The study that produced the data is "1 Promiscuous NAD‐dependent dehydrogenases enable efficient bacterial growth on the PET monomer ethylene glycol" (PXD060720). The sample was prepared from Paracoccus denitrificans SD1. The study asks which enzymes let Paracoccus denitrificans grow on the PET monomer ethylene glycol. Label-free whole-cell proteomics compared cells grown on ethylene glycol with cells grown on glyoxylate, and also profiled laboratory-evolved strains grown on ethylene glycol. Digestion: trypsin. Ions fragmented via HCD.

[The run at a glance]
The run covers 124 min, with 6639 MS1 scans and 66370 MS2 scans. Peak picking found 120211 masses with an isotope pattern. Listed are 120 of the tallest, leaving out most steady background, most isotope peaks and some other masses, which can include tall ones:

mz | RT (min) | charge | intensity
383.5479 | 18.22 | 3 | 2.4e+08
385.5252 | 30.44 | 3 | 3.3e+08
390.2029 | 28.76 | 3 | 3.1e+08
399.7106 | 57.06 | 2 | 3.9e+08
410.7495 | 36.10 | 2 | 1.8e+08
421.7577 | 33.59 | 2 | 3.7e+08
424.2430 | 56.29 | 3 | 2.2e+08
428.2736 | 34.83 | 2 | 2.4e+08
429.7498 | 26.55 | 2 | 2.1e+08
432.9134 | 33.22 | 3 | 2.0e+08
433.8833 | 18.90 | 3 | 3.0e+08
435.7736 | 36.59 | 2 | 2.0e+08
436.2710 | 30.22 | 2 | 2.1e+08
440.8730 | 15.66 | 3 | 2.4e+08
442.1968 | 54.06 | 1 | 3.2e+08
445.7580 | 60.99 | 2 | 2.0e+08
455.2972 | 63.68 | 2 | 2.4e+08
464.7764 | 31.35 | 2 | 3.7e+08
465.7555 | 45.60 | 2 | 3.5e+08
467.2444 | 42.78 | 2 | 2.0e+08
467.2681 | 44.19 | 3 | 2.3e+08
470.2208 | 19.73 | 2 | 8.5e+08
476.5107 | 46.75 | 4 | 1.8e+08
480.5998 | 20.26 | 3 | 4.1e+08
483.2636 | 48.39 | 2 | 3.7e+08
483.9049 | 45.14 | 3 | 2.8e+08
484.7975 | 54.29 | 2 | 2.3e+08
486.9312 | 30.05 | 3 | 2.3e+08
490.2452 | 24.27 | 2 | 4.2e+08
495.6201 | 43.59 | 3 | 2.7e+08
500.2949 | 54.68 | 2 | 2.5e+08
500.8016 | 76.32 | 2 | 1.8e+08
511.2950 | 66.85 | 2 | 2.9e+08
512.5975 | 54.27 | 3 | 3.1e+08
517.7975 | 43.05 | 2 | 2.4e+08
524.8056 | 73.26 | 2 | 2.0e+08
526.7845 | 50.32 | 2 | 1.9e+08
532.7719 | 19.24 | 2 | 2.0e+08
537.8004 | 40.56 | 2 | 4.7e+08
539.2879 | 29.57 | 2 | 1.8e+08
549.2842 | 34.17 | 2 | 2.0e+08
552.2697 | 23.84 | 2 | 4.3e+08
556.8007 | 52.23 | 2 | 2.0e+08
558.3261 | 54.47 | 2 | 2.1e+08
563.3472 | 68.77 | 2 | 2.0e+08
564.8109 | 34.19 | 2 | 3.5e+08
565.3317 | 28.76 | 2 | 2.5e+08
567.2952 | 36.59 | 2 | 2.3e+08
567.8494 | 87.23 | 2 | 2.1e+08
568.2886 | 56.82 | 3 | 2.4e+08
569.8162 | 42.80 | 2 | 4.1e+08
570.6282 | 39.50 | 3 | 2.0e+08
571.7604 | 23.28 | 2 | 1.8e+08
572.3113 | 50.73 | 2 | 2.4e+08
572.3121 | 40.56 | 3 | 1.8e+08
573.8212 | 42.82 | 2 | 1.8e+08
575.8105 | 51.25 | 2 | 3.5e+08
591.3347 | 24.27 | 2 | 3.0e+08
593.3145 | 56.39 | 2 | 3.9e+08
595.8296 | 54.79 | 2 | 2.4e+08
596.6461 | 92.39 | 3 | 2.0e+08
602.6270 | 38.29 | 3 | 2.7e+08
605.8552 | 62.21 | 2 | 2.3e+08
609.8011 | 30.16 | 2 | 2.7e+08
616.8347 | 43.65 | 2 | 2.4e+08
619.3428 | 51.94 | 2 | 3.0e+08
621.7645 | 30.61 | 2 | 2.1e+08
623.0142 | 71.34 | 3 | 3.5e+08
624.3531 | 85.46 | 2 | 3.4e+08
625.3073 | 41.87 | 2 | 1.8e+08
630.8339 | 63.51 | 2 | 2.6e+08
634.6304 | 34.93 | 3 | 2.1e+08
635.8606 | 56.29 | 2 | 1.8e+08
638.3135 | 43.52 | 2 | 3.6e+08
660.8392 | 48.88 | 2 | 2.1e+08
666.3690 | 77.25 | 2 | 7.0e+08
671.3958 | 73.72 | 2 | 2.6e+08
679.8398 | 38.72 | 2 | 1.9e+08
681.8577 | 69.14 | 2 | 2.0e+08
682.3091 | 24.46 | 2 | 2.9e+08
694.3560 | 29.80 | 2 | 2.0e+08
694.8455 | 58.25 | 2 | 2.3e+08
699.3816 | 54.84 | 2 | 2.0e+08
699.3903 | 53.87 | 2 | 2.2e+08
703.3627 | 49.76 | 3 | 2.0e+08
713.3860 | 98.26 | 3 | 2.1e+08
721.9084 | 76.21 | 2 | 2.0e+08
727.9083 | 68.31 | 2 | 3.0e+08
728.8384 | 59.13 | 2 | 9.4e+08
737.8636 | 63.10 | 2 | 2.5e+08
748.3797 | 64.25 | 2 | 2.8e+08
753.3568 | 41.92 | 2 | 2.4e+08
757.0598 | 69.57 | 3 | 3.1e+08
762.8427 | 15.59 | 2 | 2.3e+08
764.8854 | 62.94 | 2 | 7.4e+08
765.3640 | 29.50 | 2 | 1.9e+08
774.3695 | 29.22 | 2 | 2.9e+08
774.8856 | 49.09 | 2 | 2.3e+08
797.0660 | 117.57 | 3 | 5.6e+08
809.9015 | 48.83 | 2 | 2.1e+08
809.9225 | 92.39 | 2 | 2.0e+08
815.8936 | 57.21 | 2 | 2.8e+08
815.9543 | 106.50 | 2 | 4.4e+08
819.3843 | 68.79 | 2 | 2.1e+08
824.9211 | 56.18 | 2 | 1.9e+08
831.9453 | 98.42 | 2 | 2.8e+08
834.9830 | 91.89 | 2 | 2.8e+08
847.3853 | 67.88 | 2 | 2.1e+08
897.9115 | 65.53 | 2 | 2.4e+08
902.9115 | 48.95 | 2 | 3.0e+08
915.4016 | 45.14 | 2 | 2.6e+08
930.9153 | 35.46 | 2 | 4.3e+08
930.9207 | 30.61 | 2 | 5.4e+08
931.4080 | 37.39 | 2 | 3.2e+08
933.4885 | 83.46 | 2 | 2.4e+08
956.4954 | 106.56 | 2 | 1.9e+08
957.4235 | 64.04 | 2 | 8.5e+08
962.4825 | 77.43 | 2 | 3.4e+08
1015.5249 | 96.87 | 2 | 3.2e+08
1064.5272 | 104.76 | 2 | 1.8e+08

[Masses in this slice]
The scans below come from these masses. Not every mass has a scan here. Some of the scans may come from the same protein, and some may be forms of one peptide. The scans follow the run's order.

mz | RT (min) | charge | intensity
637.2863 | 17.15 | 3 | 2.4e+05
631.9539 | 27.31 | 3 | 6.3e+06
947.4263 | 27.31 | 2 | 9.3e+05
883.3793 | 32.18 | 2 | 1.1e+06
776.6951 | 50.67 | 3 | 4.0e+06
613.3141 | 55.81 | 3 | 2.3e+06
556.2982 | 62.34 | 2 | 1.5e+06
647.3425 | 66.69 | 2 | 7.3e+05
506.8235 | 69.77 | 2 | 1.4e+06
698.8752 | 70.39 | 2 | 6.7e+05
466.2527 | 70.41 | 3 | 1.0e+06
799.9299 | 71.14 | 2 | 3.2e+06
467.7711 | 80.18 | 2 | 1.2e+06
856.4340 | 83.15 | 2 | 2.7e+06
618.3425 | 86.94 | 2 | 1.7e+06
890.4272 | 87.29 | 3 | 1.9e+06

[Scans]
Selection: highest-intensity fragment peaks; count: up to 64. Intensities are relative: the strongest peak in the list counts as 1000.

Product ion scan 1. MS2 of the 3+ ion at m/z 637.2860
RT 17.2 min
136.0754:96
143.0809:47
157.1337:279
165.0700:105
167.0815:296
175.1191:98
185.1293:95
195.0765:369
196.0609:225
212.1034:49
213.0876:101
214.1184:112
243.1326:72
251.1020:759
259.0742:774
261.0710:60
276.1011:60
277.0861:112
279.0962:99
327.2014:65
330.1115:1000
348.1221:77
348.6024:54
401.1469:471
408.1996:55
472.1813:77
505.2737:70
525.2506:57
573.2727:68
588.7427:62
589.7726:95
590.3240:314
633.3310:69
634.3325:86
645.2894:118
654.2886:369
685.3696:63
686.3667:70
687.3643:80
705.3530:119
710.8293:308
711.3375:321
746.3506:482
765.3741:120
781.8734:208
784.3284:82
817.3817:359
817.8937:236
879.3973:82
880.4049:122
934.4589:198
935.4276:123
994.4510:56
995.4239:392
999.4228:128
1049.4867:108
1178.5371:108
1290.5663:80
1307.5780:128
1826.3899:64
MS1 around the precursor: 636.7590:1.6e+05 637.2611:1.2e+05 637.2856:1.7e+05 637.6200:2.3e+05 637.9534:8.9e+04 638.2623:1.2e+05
What each peak is: y5 = 590.3240, y6 = 705.3530, y8 = 934.4589, y9 = 1049.4867, y9(2+) = 525.2506, y10 = 1178.5371, y10(2+) = 589.7726, y11 = 1307.5780, y11(2+) = 654.2886, y12(2+) = 710.8293, y13(2+) = 746.3506, y14(2+) = 781.8734, y15(2+) = 817.3817, b2 = 277.0861, b3 = 348.1221, y7-18(2+) = 408.1996, y11-17 = 1290.5663, y11-18(2+) = 645.2894, b2-64 = 213.0876, b2-18 = 259.0742, b3-18 = 330.1115, b4-18 = 401.1469, b5-18 = 472.1813, int(AA) = 143.0809, int(AI-28) = 157.1337, int(AI) = 185.1293, int(AAA) = 214.1184, int(IE) = 243.1326, int(AAAI) = 327.2014, y12(2+) M+1 = 711.3375
Call: EM(ox)AAAIEEDTQDGETRK
Match probability: 99%
Competing matches: none in contention

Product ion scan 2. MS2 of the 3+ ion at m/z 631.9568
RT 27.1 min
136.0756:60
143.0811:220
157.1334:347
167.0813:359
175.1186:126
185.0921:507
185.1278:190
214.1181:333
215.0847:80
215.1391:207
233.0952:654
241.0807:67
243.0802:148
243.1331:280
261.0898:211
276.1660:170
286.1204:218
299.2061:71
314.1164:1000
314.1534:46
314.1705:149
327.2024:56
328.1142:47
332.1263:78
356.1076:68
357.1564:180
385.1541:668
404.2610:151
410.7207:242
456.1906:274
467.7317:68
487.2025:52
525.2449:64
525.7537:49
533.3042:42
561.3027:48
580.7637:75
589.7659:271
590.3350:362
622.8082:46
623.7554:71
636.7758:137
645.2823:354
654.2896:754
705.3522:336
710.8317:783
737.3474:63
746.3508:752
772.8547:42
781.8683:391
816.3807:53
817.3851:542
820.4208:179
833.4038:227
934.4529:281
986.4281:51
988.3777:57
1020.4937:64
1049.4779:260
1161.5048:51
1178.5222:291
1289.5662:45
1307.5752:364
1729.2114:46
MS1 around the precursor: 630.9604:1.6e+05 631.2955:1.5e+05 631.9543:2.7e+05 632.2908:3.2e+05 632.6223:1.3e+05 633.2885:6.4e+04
Compared with scan 1, this peptide measures about 15.99 Da lighter. Recurring here: scan 1's y10, y10(2+), y11, y11(2+), y12(2+), y13(2+), y14(2+) and y15(2+). Shifted by that mass: scan 1's b3 to 332.1263.
What each peak is: y3 = 404.2610, y4 = 533.3042, y6 = 705.3522, y7 = 833.4038, y8 = 934.4529, y8(2+) = 467.7317, y9 = 1049.4779, y9(2+) = 525.2449, y10 = 1178.5222, y10(2+) = 589.7659, y11 = 1307.5752, y11(2+) = 654.2896, y12(2+) = 710.8317, y13(2+) = 746.3508, y14(2+) = 781.8683, y15(2+) = 817.3851, b2 = 261.0898, b3 = 332.1263, y7-17 = 816.3807, y10-17 = 1161.5048, y10-18(2+) = 580.7637, y11-18 = 1289.5662, y11-18(2+) = 645.2823, y13-18(2+) = 737.3474, y14-18(2+) = 772.8547, b2-18 = 243.0802, b3-18 = 314.1164, b4-18 = 385.1541, b5-18 = 456.1906, a2 = 233.0952, int(AA) = 143.0811, int(AI-28) = 157.1334, int(AI) = 185.1278, int(AAA) = 214.1181, int(IE-28) = 215.1391, int(IE) = 243.1331, int(AIE) = 314.1705, int(AAAI) = 327.2024, int(IEED) = 487.2025
Call: EMAAAIEEDTQDGETRK
Match probability: 99%
Competing matches: none in contention

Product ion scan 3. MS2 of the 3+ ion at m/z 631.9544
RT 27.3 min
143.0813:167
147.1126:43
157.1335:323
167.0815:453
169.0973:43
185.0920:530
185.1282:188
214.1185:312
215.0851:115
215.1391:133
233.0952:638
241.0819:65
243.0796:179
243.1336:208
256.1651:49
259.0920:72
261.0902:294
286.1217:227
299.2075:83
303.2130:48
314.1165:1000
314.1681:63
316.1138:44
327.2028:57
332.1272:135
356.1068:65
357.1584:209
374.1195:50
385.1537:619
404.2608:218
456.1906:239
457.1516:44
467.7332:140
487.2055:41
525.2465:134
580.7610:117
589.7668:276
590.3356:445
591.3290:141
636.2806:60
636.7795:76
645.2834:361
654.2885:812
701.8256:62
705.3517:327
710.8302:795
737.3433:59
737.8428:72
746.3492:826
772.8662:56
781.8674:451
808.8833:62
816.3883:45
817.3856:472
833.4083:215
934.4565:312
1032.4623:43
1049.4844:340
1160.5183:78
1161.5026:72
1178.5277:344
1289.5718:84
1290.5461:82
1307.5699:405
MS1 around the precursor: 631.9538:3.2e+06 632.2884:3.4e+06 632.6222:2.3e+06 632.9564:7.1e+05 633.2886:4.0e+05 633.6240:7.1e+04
Same precursor as scan 2 and at about the same time. Shared peaks include that scan's y10, y10(2+), y11, y11(2+), y12(2+), y13(2+), y14(2+) and y15(2+).
What each peak is: y1 = 147.1126, y2 = 303.2130, y3 = 404.2608, y6 = 705.3517, y7 = 833.4083, y8 = 934.4565, y8(2+) = 467.7332, y9 = 1049.4844, y9(2+) = 525.2465, y10 = 1178.5277, y10(2+) = 589.7668, y11 = 1307.5699, y11(2+) = 654.2885, y12(2+) = 710.8302, y13(2+) = 746.3492, y14(2+) = 781.8674, y15(2+) = 817.3856, b2 = 261.0902, b3 = 332.1272, y7-17 = 816.3883, y9-17 = 1032.4623, y10-18 = 1160.5183, y10-17 = 1161.5026, y10-18(2+) = 580.7610, y11-17 = 1290.5461, y11-18(2+) = 645.2834, y12-18(2+) = 701.8256, y13-18(2+) = 737.3433, y13-17(2+) = 737.8428, y14-18(2+) = 772.8662, b2-18 = 243.0796, b3-18 = 314.1165, b4-18 = 385.1537, b5-18 = 456.1906, a2 = 233.0952, int(AA) = 143.0813, int(AI-28) = 157.1335, int(AI) = 185.1282, int(AAA) = 214.1185, int(IE-28) = 215.1391, int(EE-18) = 241.0819, int(IE) = 243.1336, int(AAI) = 256.1651, int(EE) = 259.0920, int(AIE) = 314.1681, int(AAAI) = 327.2028, int(EED-18) = 356.1068, int(EED) = 374.1195, int(IEED) = 487.2055
Call: EMAAAIEEDTQDGETRK
Match probability: 99%
Competing matches: none in contention

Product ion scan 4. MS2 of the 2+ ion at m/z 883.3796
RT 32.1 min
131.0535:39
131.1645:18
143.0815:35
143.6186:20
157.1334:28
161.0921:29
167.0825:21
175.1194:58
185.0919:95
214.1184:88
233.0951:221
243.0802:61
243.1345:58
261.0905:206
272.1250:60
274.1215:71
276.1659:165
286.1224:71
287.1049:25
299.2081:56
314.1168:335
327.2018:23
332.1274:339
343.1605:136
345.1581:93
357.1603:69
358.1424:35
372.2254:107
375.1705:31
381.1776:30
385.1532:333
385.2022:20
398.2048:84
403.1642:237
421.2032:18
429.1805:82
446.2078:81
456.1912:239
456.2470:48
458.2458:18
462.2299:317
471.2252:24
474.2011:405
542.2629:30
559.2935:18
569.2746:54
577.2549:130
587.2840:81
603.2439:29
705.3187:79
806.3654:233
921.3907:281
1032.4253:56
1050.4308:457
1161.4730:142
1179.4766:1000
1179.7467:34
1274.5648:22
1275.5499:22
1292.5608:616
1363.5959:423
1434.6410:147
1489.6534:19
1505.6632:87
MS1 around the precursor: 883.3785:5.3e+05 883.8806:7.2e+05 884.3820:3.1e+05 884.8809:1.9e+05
Relative to scan 3, this peptide measures about 128.10 Da lighter. Shared peaks include scan 3's b2 and b3. Shifted by that mass: scan 3's y2 to 175.1194 (y1 here), y3 to 276.1659 (y2 here), y6 to 577.2549 (y5 here), y7 to 705.3187 (y6 here), y8 to 806.3654 (y7 here).
What each peak is: y1 = 175.1194, y2 = 276.1659, y4 = 462.2299, y5 = 577.2549, y6 = 705.3187, y7 = 806.3654, y8 = 921.3907, y9 = 1050.4308, y10 = 1179.4766, y11 = 1292.5608, y12 = 1363.5959, y13 = 1434.6410, y14 = 1505.6632, b2 = 261.0905, b3 = 332.1274, b4 = 403.1642, b5 = 474.2011, b6 = 587.2840, y9-18 = 1032.4253, y10-18 = 1161.4730, b2-18 = 243.0802, b3-18 = 314.1168, b4-18 = 385.1532, b5-18 = 456.1912, b6-18 = 569.2746, a2 = 233.0951, a4 = 375.1705, a5 = 446.2078, a6 = 559.2935, int(AA) = 143.0815, int(AAA) = 214.1184, int(IE) = 243.1345, int(MAA) = 274.1215, int(AAAI) = 327.2018, int(MAAA) = 345.1581
Call: EMAAAIEEDTQDGETR
Match probability: 99%
Competing matches: none in contention

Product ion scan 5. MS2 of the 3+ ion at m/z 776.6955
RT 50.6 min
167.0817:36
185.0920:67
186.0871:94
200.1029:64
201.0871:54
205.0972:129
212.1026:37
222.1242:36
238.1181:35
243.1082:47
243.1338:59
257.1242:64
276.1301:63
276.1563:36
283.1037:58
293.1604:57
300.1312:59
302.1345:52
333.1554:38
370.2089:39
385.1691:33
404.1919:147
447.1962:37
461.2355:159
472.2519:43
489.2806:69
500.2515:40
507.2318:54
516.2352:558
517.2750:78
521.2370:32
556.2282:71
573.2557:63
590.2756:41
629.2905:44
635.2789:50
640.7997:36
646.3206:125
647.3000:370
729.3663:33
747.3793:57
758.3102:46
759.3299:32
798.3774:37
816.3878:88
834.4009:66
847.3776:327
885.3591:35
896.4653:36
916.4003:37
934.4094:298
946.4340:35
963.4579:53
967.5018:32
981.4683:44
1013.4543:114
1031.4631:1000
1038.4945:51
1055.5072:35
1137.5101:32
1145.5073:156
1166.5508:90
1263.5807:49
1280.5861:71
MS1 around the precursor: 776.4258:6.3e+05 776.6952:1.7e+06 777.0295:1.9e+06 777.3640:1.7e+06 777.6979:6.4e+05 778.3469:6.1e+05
What each peak is: no ion series assigned
Call: no confident match

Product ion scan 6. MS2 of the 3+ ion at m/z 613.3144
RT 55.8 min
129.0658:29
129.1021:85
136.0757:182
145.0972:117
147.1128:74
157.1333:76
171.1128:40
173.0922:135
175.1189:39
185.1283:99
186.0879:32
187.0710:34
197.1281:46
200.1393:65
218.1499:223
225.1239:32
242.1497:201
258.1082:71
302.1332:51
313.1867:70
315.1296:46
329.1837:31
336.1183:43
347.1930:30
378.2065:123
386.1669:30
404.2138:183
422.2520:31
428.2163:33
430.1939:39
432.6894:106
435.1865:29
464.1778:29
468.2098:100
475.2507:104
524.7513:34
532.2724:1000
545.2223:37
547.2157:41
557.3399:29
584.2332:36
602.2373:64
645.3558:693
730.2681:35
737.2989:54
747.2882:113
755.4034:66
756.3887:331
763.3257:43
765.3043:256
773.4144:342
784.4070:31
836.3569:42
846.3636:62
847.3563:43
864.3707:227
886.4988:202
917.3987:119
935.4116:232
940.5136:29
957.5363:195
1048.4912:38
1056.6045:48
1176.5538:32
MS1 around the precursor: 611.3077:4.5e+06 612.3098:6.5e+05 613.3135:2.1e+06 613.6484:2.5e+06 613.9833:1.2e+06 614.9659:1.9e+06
What each peak is: no ion series assigned
Call: unidentified

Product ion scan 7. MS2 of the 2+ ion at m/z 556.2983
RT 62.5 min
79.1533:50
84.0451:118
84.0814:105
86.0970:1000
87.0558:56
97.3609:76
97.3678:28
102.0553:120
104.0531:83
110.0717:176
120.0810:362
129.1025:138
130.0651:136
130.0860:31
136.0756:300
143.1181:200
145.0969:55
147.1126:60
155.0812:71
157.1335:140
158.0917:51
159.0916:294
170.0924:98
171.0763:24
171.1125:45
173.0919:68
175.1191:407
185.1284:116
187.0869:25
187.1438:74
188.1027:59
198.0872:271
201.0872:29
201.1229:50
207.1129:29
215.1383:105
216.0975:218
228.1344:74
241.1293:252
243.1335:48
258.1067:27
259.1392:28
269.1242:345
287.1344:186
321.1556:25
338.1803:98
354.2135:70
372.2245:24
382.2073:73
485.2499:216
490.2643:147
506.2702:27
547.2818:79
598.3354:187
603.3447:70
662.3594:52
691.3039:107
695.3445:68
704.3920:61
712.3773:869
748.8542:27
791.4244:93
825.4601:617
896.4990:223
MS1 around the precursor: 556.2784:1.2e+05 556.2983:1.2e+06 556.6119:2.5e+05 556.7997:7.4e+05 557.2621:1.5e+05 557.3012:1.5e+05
What each peak is: y1 = 175.1191, y2 = 338.1803, y3 = 485.2499, y4 = 598.3354, y5 = 712.3773, y6 = 825.4601, y7 = 896.4990, b3 = 216.0975, b4 = 287.1344, y1-17 = 158.0917, y2-17 = 321.1556, y5-17 = 695.3445, b3-18 = 198.0872, b4-18 = 269.1242, b5-18 = 382.2073, a2 = 87.0558, a3 = 188.1027, a4 = 259.1392, int(TA-28) = 145.0969, int(TA-18) = 155.0812, int(AI-28) = 157.1335, int(TA) = 173.0919, int(AI) = 185.1284, int(IN) = 228.1344, Imm-L/I = 86.0970, Imm-F = 120.0810, Imm-Y = 136.0756
Call: GGTAINLFYR
Match probability: 99%
Competing matches: none in contention
Likely co-fragmented peptide: KGEGTSMWSTLESVR/3 at m/z 556.61, with y4 = 490.2643, y5 = 603.3447, b7 = 691.3039, y6 = 704.3920, y7 = 791.4244

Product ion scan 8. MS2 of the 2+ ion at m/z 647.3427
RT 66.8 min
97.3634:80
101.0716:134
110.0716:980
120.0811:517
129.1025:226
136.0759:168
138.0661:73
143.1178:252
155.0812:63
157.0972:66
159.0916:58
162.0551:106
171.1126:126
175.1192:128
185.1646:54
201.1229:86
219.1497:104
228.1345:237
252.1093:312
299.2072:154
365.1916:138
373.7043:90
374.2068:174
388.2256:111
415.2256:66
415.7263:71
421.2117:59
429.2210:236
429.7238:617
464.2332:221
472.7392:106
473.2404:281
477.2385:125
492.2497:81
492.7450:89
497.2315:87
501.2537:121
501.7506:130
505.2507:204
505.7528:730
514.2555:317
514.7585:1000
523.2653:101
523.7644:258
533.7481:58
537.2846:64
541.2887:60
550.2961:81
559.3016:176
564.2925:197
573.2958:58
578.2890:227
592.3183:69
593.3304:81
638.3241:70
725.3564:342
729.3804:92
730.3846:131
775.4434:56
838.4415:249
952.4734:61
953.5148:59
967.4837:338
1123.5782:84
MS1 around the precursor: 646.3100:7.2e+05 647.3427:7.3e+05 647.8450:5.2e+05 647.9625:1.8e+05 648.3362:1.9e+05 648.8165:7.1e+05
What each peak is: y1 = 175.1192, y5 = 477.2385, y6 = 578.2890, y7 = 725.3564, y8 = 838.4415, y9 = 967.4837, y11 = 1123.5782, b2 = 171.1126, b3 = 228.1345, a2 = 143.1178, Imm-F = 120.0811
Call: GLGVELFTGSTGR
Match probability: 99%
Competing matches: none in contention

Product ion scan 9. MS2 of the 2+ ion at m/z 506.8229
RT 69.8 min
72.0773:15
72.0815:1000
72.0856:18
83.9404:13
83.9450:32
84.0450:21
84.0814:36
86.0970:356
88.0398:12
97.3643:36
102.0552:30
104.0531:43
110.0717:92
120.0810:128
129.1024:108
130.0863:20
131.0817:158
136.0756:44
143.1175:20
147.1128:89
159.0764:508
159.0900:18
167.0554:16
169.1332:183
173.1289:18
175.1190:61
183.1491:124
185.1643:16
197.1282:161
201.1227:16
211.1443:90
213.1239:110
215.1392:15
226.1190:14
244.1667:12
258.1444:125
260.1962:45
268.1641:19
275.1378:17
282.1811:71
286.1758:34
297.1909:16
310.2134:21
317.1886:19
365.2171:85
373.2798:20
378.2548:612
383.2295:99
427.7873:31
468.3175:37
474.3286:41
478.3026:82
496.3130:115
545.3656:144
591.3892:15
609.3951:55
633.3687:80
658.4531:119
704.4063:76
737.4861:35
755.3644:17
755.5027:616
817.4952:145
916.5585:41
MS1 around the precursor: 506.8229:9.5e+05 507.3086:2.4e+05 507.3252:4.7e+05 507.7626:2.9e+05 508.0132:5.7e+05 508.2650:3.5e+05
What each peak is: y1 = 147.1128, y2 = 260.1962, b3 = 383.2295, b4 = 496.3130, y1-18 = 129.1024, y1-17 = 130.0863, b3-18 = 365.2171, b4-18 = 478.3026, a4 = 468.3175, Imm-E-18 = 84.0450, Imm-K-17 = 84.0814, Imm-L/I = 86.0970, Imm-E = 102.0552
Call: (ac)-LINLEKLK
Match probability: 35%
Competing matches: anything else (65%)

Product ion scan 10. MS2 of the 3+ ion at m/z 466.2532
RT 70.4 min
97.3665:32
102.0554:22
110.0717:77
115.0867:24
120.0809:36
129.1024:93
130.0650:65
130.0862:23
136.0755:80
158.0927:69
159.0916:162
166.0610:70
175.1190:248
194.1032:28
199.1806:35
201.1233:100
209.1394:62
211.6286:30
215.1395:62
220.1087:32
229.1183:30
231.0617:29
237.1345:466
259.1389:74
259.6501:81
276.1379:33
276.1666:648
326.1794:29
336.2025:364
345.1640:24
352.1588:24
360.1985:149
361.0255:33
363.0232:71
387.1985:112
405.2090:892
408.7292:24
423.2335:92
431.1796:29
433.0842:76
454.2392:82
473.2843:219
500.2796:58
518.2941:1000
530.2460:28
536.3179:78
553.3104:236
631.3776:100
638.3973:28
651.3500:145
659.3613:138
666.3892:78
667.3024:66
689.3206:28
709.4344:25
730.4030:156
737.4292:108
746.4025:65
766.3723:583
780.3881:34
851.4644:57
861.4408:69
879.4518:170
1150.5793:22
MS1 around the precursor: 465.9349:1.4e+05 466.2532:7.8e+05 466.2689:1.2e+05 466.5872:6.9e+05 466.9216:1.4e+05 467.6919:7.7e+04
What each peak is: y1 = 175.1190, y2 = 276.1666, y3 = 405.2090, y4 = 518.2941, y4(2+) = 259.6501, y5 = 631.3776, y6 = 746.4025, b2 = 237.1345, b3 = 336.2025, b4 = 423.2335, b5 = 536.3179, b6 = 651.3500, b6(2+) = 326.1794, b7 = 766.3723, b8 = 879.4518, y1-17 = 158.0927, y2-17 = 259.1389, y3-18 = 387.1985, y3-18(2+) = 194.1032, y4-18 = 500.2796, a2 = 209.1394, a8 = 851.4644, int(SL) = 201.1233, int(LD) = 229.1183, int(DD) = 231.0617, int(SLDD) = 431.1796, Imm-E = 102.0554, Imm-H = 110.0717
Call: VHVSLDDLLETR
Match probability: 99%
Competing matches: none in contention

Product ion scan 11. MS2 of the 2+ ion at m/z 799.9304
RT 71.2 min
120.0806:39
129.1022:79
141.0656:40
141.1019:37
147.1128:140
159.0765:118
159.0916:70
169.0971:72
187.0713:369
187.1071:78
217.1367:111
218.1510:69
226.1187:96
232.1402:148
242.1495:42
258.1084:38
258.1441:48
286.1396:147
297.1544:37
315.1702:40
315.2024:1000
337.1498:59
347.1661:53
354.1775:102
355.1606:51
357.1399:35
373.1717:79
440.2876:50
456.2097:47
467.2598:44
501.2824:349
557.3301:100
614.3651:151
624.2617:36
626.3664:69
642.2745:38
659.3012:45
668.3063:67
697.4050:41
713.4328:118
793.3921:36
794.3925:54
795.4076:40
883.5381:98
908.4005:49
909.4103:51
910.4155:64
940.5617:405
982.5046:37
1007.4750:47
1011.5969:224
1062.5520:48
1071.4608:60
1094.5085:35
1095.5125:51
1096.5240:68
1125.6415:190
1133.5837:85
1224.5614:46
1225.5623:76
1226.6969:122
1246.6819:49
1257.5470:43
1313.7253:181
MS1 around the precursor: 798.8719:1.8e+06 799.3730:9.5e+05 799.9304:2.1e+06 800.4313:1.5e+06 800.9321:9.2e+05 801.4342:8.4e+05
What each peak is: y1 = 147.1128, y2 = 218.1510, y3 = 315.2024, y4 = 501.2824, y5 = 614.3651, y6 = 713.4328, y8 = 883.5381, y9 = 940.5617, y10 = 1011.5969, y11 = 1125.6415, y12 = 1226.6969, y13 = 1313.7253, b2 = 187.0713, b3 = 286.1396, b4 = 373.1717, b7 = 659.3012, y1-18 = 129.1022, b4-18 = 355.1606, b5-18 = 456.2097, b7-17 = 642.2745, a2 = 159.0765, a3 = 258.1441, int(PA-28) = 141.1019, int(PA) = 169.0971, int(VS) = 187.1071, Imm-W = 159.0916
Call: GEVSTNAGGLVLWPAK
Match probability: 99%
Competing matches: none in contention

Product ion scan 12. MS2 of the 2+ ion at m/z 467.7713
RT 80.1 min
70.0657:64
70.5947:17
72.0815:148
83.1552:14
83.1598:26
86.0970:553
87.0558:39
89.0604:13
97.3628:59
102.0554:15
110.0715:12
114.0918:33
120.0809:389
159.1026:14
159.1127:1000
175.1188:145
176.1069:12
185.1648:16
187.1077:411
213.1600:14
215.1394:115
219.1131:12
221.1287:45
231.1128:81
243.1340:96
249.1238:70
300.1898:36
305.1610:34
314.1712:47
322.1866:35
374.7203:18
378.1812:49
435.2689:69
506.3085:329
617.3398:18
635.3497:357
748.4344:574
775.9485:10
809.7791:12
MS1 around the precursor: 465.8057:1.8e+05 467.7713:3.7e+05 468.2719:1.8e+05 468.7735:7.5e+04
What each peak is: y1 = 175.1188, y2 = 322.1866, y3 = 435.2689, y4 = 506.3085, y5 = 635.3497, y6 = 748.4344, y6(2+) = 374.7203, b2 = 187.1077, b3 = 300.1898, y2-17 = 305.1610, y5-18 = 617.3398, a2 = 159.1127, int(VL-28) = 185.1648, int(VL) = 213.1600, int(LE-28) = 215.1394, int(LE) = 243.1340, int(LEA) = 314.1712, Imm-V = 72.0815, Imm-L/I = 86.0970, Imm-E = 102.0554, Imm-F = 120.0809
Call: SVLEALFR
Match probability: 99%
Competing matches: none in contention

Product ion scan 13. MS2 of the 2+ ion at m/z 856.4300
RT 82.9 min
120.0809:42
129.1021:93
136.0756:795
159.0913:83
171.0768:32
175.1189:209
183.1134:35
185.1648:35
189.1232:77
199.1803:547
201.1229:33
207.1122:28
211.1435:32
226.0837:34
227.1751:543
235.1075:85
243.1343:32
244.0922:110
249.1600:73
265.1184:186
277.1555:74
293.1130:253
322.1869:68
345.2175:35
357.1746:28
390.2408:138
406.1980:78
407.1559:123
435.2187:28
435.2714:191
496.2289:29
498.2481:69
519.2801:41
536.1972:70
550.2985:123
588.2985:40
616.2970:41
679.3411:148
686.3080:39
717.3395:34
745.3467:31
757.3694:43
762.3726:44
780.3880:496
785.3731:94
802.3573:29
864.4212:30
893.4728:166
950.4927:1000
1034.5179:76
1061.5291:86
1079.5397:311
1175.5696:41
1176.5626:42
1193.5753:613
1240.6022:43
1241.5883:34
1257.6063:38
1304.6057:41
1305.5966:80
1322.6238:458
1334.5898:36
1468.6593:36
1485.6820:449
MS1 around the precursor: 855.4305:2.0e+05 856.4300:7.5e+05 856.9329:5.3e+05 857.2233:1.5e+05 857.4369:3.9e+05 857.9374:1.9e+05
What each peak is: y1 = 175.1189, y2 = 322.1869, y3 = 435.2714, y4 = 550.2985, y5 = 679.3411, y6 = 780.3880, y7 = 893.4728, y8 = 950.4927, y9 = 1079.5397, y10 = 1193.5753, y11 = 1322.6238, y12 = 1485.6820, b2 = 227.1751, b3 = 390.2408, b4 = 519.2801, b6 = 762.3726, y9-18 = 1061.5291, y10-18 = 1175.5696, y10-17 = 1176.5626, y11-18 = 1304.6057, y11-17 = 1305.5966, y12-17 = 1468.6593, b5-17 = 616.2970, b6-17 = 745.3467, b7-17 = 802.3573, a2 = 199.1803, int(EN-18) = 226.0837, int(EN) = 244.0922, int(LY-28) = 249.1600, int(YE-28) = 265.1184, int(LY) = 277.1555, int(YE) = 293.1130, int(LYE) = 406.1980, int(YEN) = 407.1559, int(YENE) = 536.1972, Imm-F = 120.0809, Imm-Y = 136.0756
Call: LLYENEGLTEDLFR
Match probability: 99%
Competing matches: none in contention

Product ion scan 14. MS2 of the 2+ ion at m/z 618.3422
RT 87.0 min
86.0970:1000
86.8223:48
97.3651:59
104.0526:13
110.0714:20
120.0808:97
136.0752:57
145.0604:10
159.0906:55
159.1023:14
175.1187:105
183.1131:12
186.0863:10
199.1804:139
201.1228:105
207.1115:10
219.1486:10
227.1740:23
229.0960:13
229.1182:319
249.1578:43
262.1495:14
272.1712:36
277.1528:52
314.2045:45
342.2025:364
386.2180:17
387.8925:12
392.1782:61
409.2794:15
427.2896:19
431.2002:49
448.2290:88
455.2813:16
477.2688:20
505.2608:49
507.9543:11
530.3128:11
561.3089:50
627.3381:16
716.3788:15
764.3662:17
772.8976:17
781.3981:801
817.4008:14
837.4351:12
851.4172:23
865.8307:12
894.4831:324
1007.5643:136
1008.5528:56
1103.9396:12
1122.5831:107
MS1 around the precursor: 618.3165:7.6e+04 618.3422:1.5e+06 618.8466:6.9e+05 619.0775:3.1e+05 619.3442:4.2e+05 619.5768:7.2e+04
What each peak is: y1 = 175.1187, y2 = 262.1495, y3 = 448.2290, y4 = 561.3089, y6 = 781.3981, y7 = 894.4831, y8 = 1007.5643, y9 = 1122.5831, b2 = 229.1182, b3 = 342.2025, b4 = 455.2813, y3-17 = 431.2002, y6-17 = 764.3662, a2 = 201.1228, a3 = 314.2045, a4 = 427.2896, int(II-28) = 199.1804, int(II) = 227.1740, int(IY-28) = 249.1578, int(IY) = 277.1528, int(DIIY) = 505.2608, Imm-L/I = 86.0970, Imm-Y = 136.0752, Imm-W = 159.0906
Call: IDIIYGIWSR
Match probability: 99%
Competing matches: none in contention

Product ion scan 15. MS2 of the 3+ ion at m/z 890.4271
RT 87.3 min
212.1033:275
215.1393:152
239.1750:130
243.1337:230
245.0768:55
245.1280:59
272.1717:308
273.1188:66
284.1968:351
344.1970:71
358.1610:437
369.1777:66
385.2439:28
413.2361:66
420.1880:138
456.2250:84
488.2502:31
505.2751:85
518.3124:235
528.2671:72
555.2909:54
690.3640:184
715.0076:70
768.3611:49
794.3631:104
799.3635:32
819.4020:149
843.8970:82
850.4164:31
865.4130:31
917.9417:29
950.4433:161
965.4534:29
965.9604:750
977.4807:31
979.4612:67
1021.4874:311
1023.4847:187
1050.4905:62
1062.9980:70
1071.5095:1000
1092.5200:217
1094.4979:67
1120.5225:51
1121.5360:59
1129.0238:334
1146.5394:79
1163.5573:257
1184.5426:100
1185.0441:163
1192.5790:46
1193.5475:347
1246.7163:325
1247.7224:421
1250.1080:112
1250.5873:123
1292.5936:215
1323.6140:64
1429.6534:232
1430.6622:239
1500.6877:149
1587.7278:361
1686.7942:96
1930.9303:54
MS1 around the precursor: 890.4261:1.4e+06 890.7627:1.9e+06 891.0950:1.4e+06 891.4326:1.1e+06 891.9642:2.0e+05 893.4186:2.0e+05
What each peak is: y4 = 518.3124, y6 = 690.3640, y7 = 819.4020, y8 = 950.4433, y9 = 1021.4874, y10 = 1092.5200, y11 = 1163.5573, y12 = 1292.5936, y13 = 1429.6534, y14 = 1500.6877, y15 = 1587.7278, y15(2+) = 794.3631, y16 = 1686.7942, y16(2+) = 843.8970, y18 = 1930.9303, y18(2+) = 965.9604, y20(2+) = 1071.5095, y21(2+) = 1129.0238, y22(2+) = 1193.5475, b3 = 284.1968, b4 = 413.2361, b5 = 528.2671, y11-17 = 1146.5394, y20-17(2+) = 1062.9980, y21-17(2+) = 1120.5225, y22-18(2+) = 1184.5426, y22-17(2+) = 1185.0441, a4 = 385.2439, int(PN) = 212.1033, int(IE-28) = 215.1393, int(IE) = 243.1337, int(ED) = 245.0768, int(PF) = 245.1280, int(PFV) = 344.1970, int(IED) = 358.1610, int(PNPF) = 456.2250, int(PNPFV) = 555.2909, y13 M+1 = 1430.6622
Call: GIIEDPNPFVSAHEAAAMEGDIMVR
Match probability: 99%
Competing matches: none in contention

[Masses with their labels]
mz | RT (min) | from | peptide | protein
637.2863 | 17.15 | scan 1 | EM(ox)AAAIEEDTQDGETRK | TRAP transporter small permease protein (A1B2C1)
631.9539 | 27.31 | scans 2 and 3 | EMAAAIEEDTQDGETRK | TRAP transporter small permease protein (A1B2C1)
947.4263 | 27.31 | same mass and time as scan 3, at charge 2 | EMAAAIEEDTQDGETRK | TRAP transporter small permease protein (A1B2C1)
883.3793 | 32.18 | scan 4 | EMAAAIEEDTQDGETR | TRAP transporter small permease protein (A1B2C1)
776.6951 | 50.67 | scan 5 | unassigned | -
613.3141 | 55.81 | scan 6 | unassigned | -
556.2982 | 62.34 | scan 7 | GGTAINLFYR | Nucleotidyl transferase AbiEii/AbiGii toxin family protein (A1B3G2)
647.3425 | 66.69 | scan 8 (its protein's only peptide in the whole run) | GLGVELFTGSTGR | HI0933 family protein (A1B5Q8) (rests on one peptide)
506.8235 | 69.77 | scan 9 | (ac)-LINLEKLK (only a guess) | Nucleotidyl transferase AbiEii/AbiGii toxin family protein (A1B3G2), if the peptide is right
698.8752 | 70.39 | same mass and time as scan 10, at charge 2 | VHVSLDDLLETR | Nucleotidyl transferase AbiEii/AbiGii toxin family protein (A1B3G2)
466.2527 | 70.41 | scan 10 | VHVSLDDLLETR | Nucleotidyl transferase AbiEii/AbiGii toxin family protein (A1B3G2)
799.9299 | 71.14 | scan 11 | GEVSTNAGGLVLWPAK | TRAP transporter small permease protein (A1B2C1)
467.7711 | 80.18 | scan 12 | SVLEALFR | Nucleotidyl transferase AbiEii/AbiGii toxin family protein (A1B3G2)
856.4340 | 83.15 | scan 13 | LLYENEGLTEDLFR | Nucleotidyl transferase AbiEii/AbiGii toxin family protein (A1B3G2)
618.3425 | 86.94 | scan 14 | IDIIYGIWSR | TRAP transporter small permease protein (A1B2C1)
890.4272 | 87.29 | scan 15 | GIIEDPNPFVSAHEAAAMEGDIMVR | TRAP transporter small permease protein (A1B2C1)

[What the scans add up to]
- Scans 1, 2, 3, 4, 11, 14 and 15: 5 peptides of TRAP transporter small permease protein (Pden_1565, A1B2C1). These scans cover residues 78-87, 124-139 and 166-207 of its 207 residues.
- Scans 7, 10, 12 and 13: 4 peptides of Nucleotidyl transferase AbiEii/AbiGii toxin family protein (Pden_1964, A1B3G2). These scans cover residues 30-39, 170-183, 221-232 and 298-305 of its 305 residues. Scan 9 may belong here too.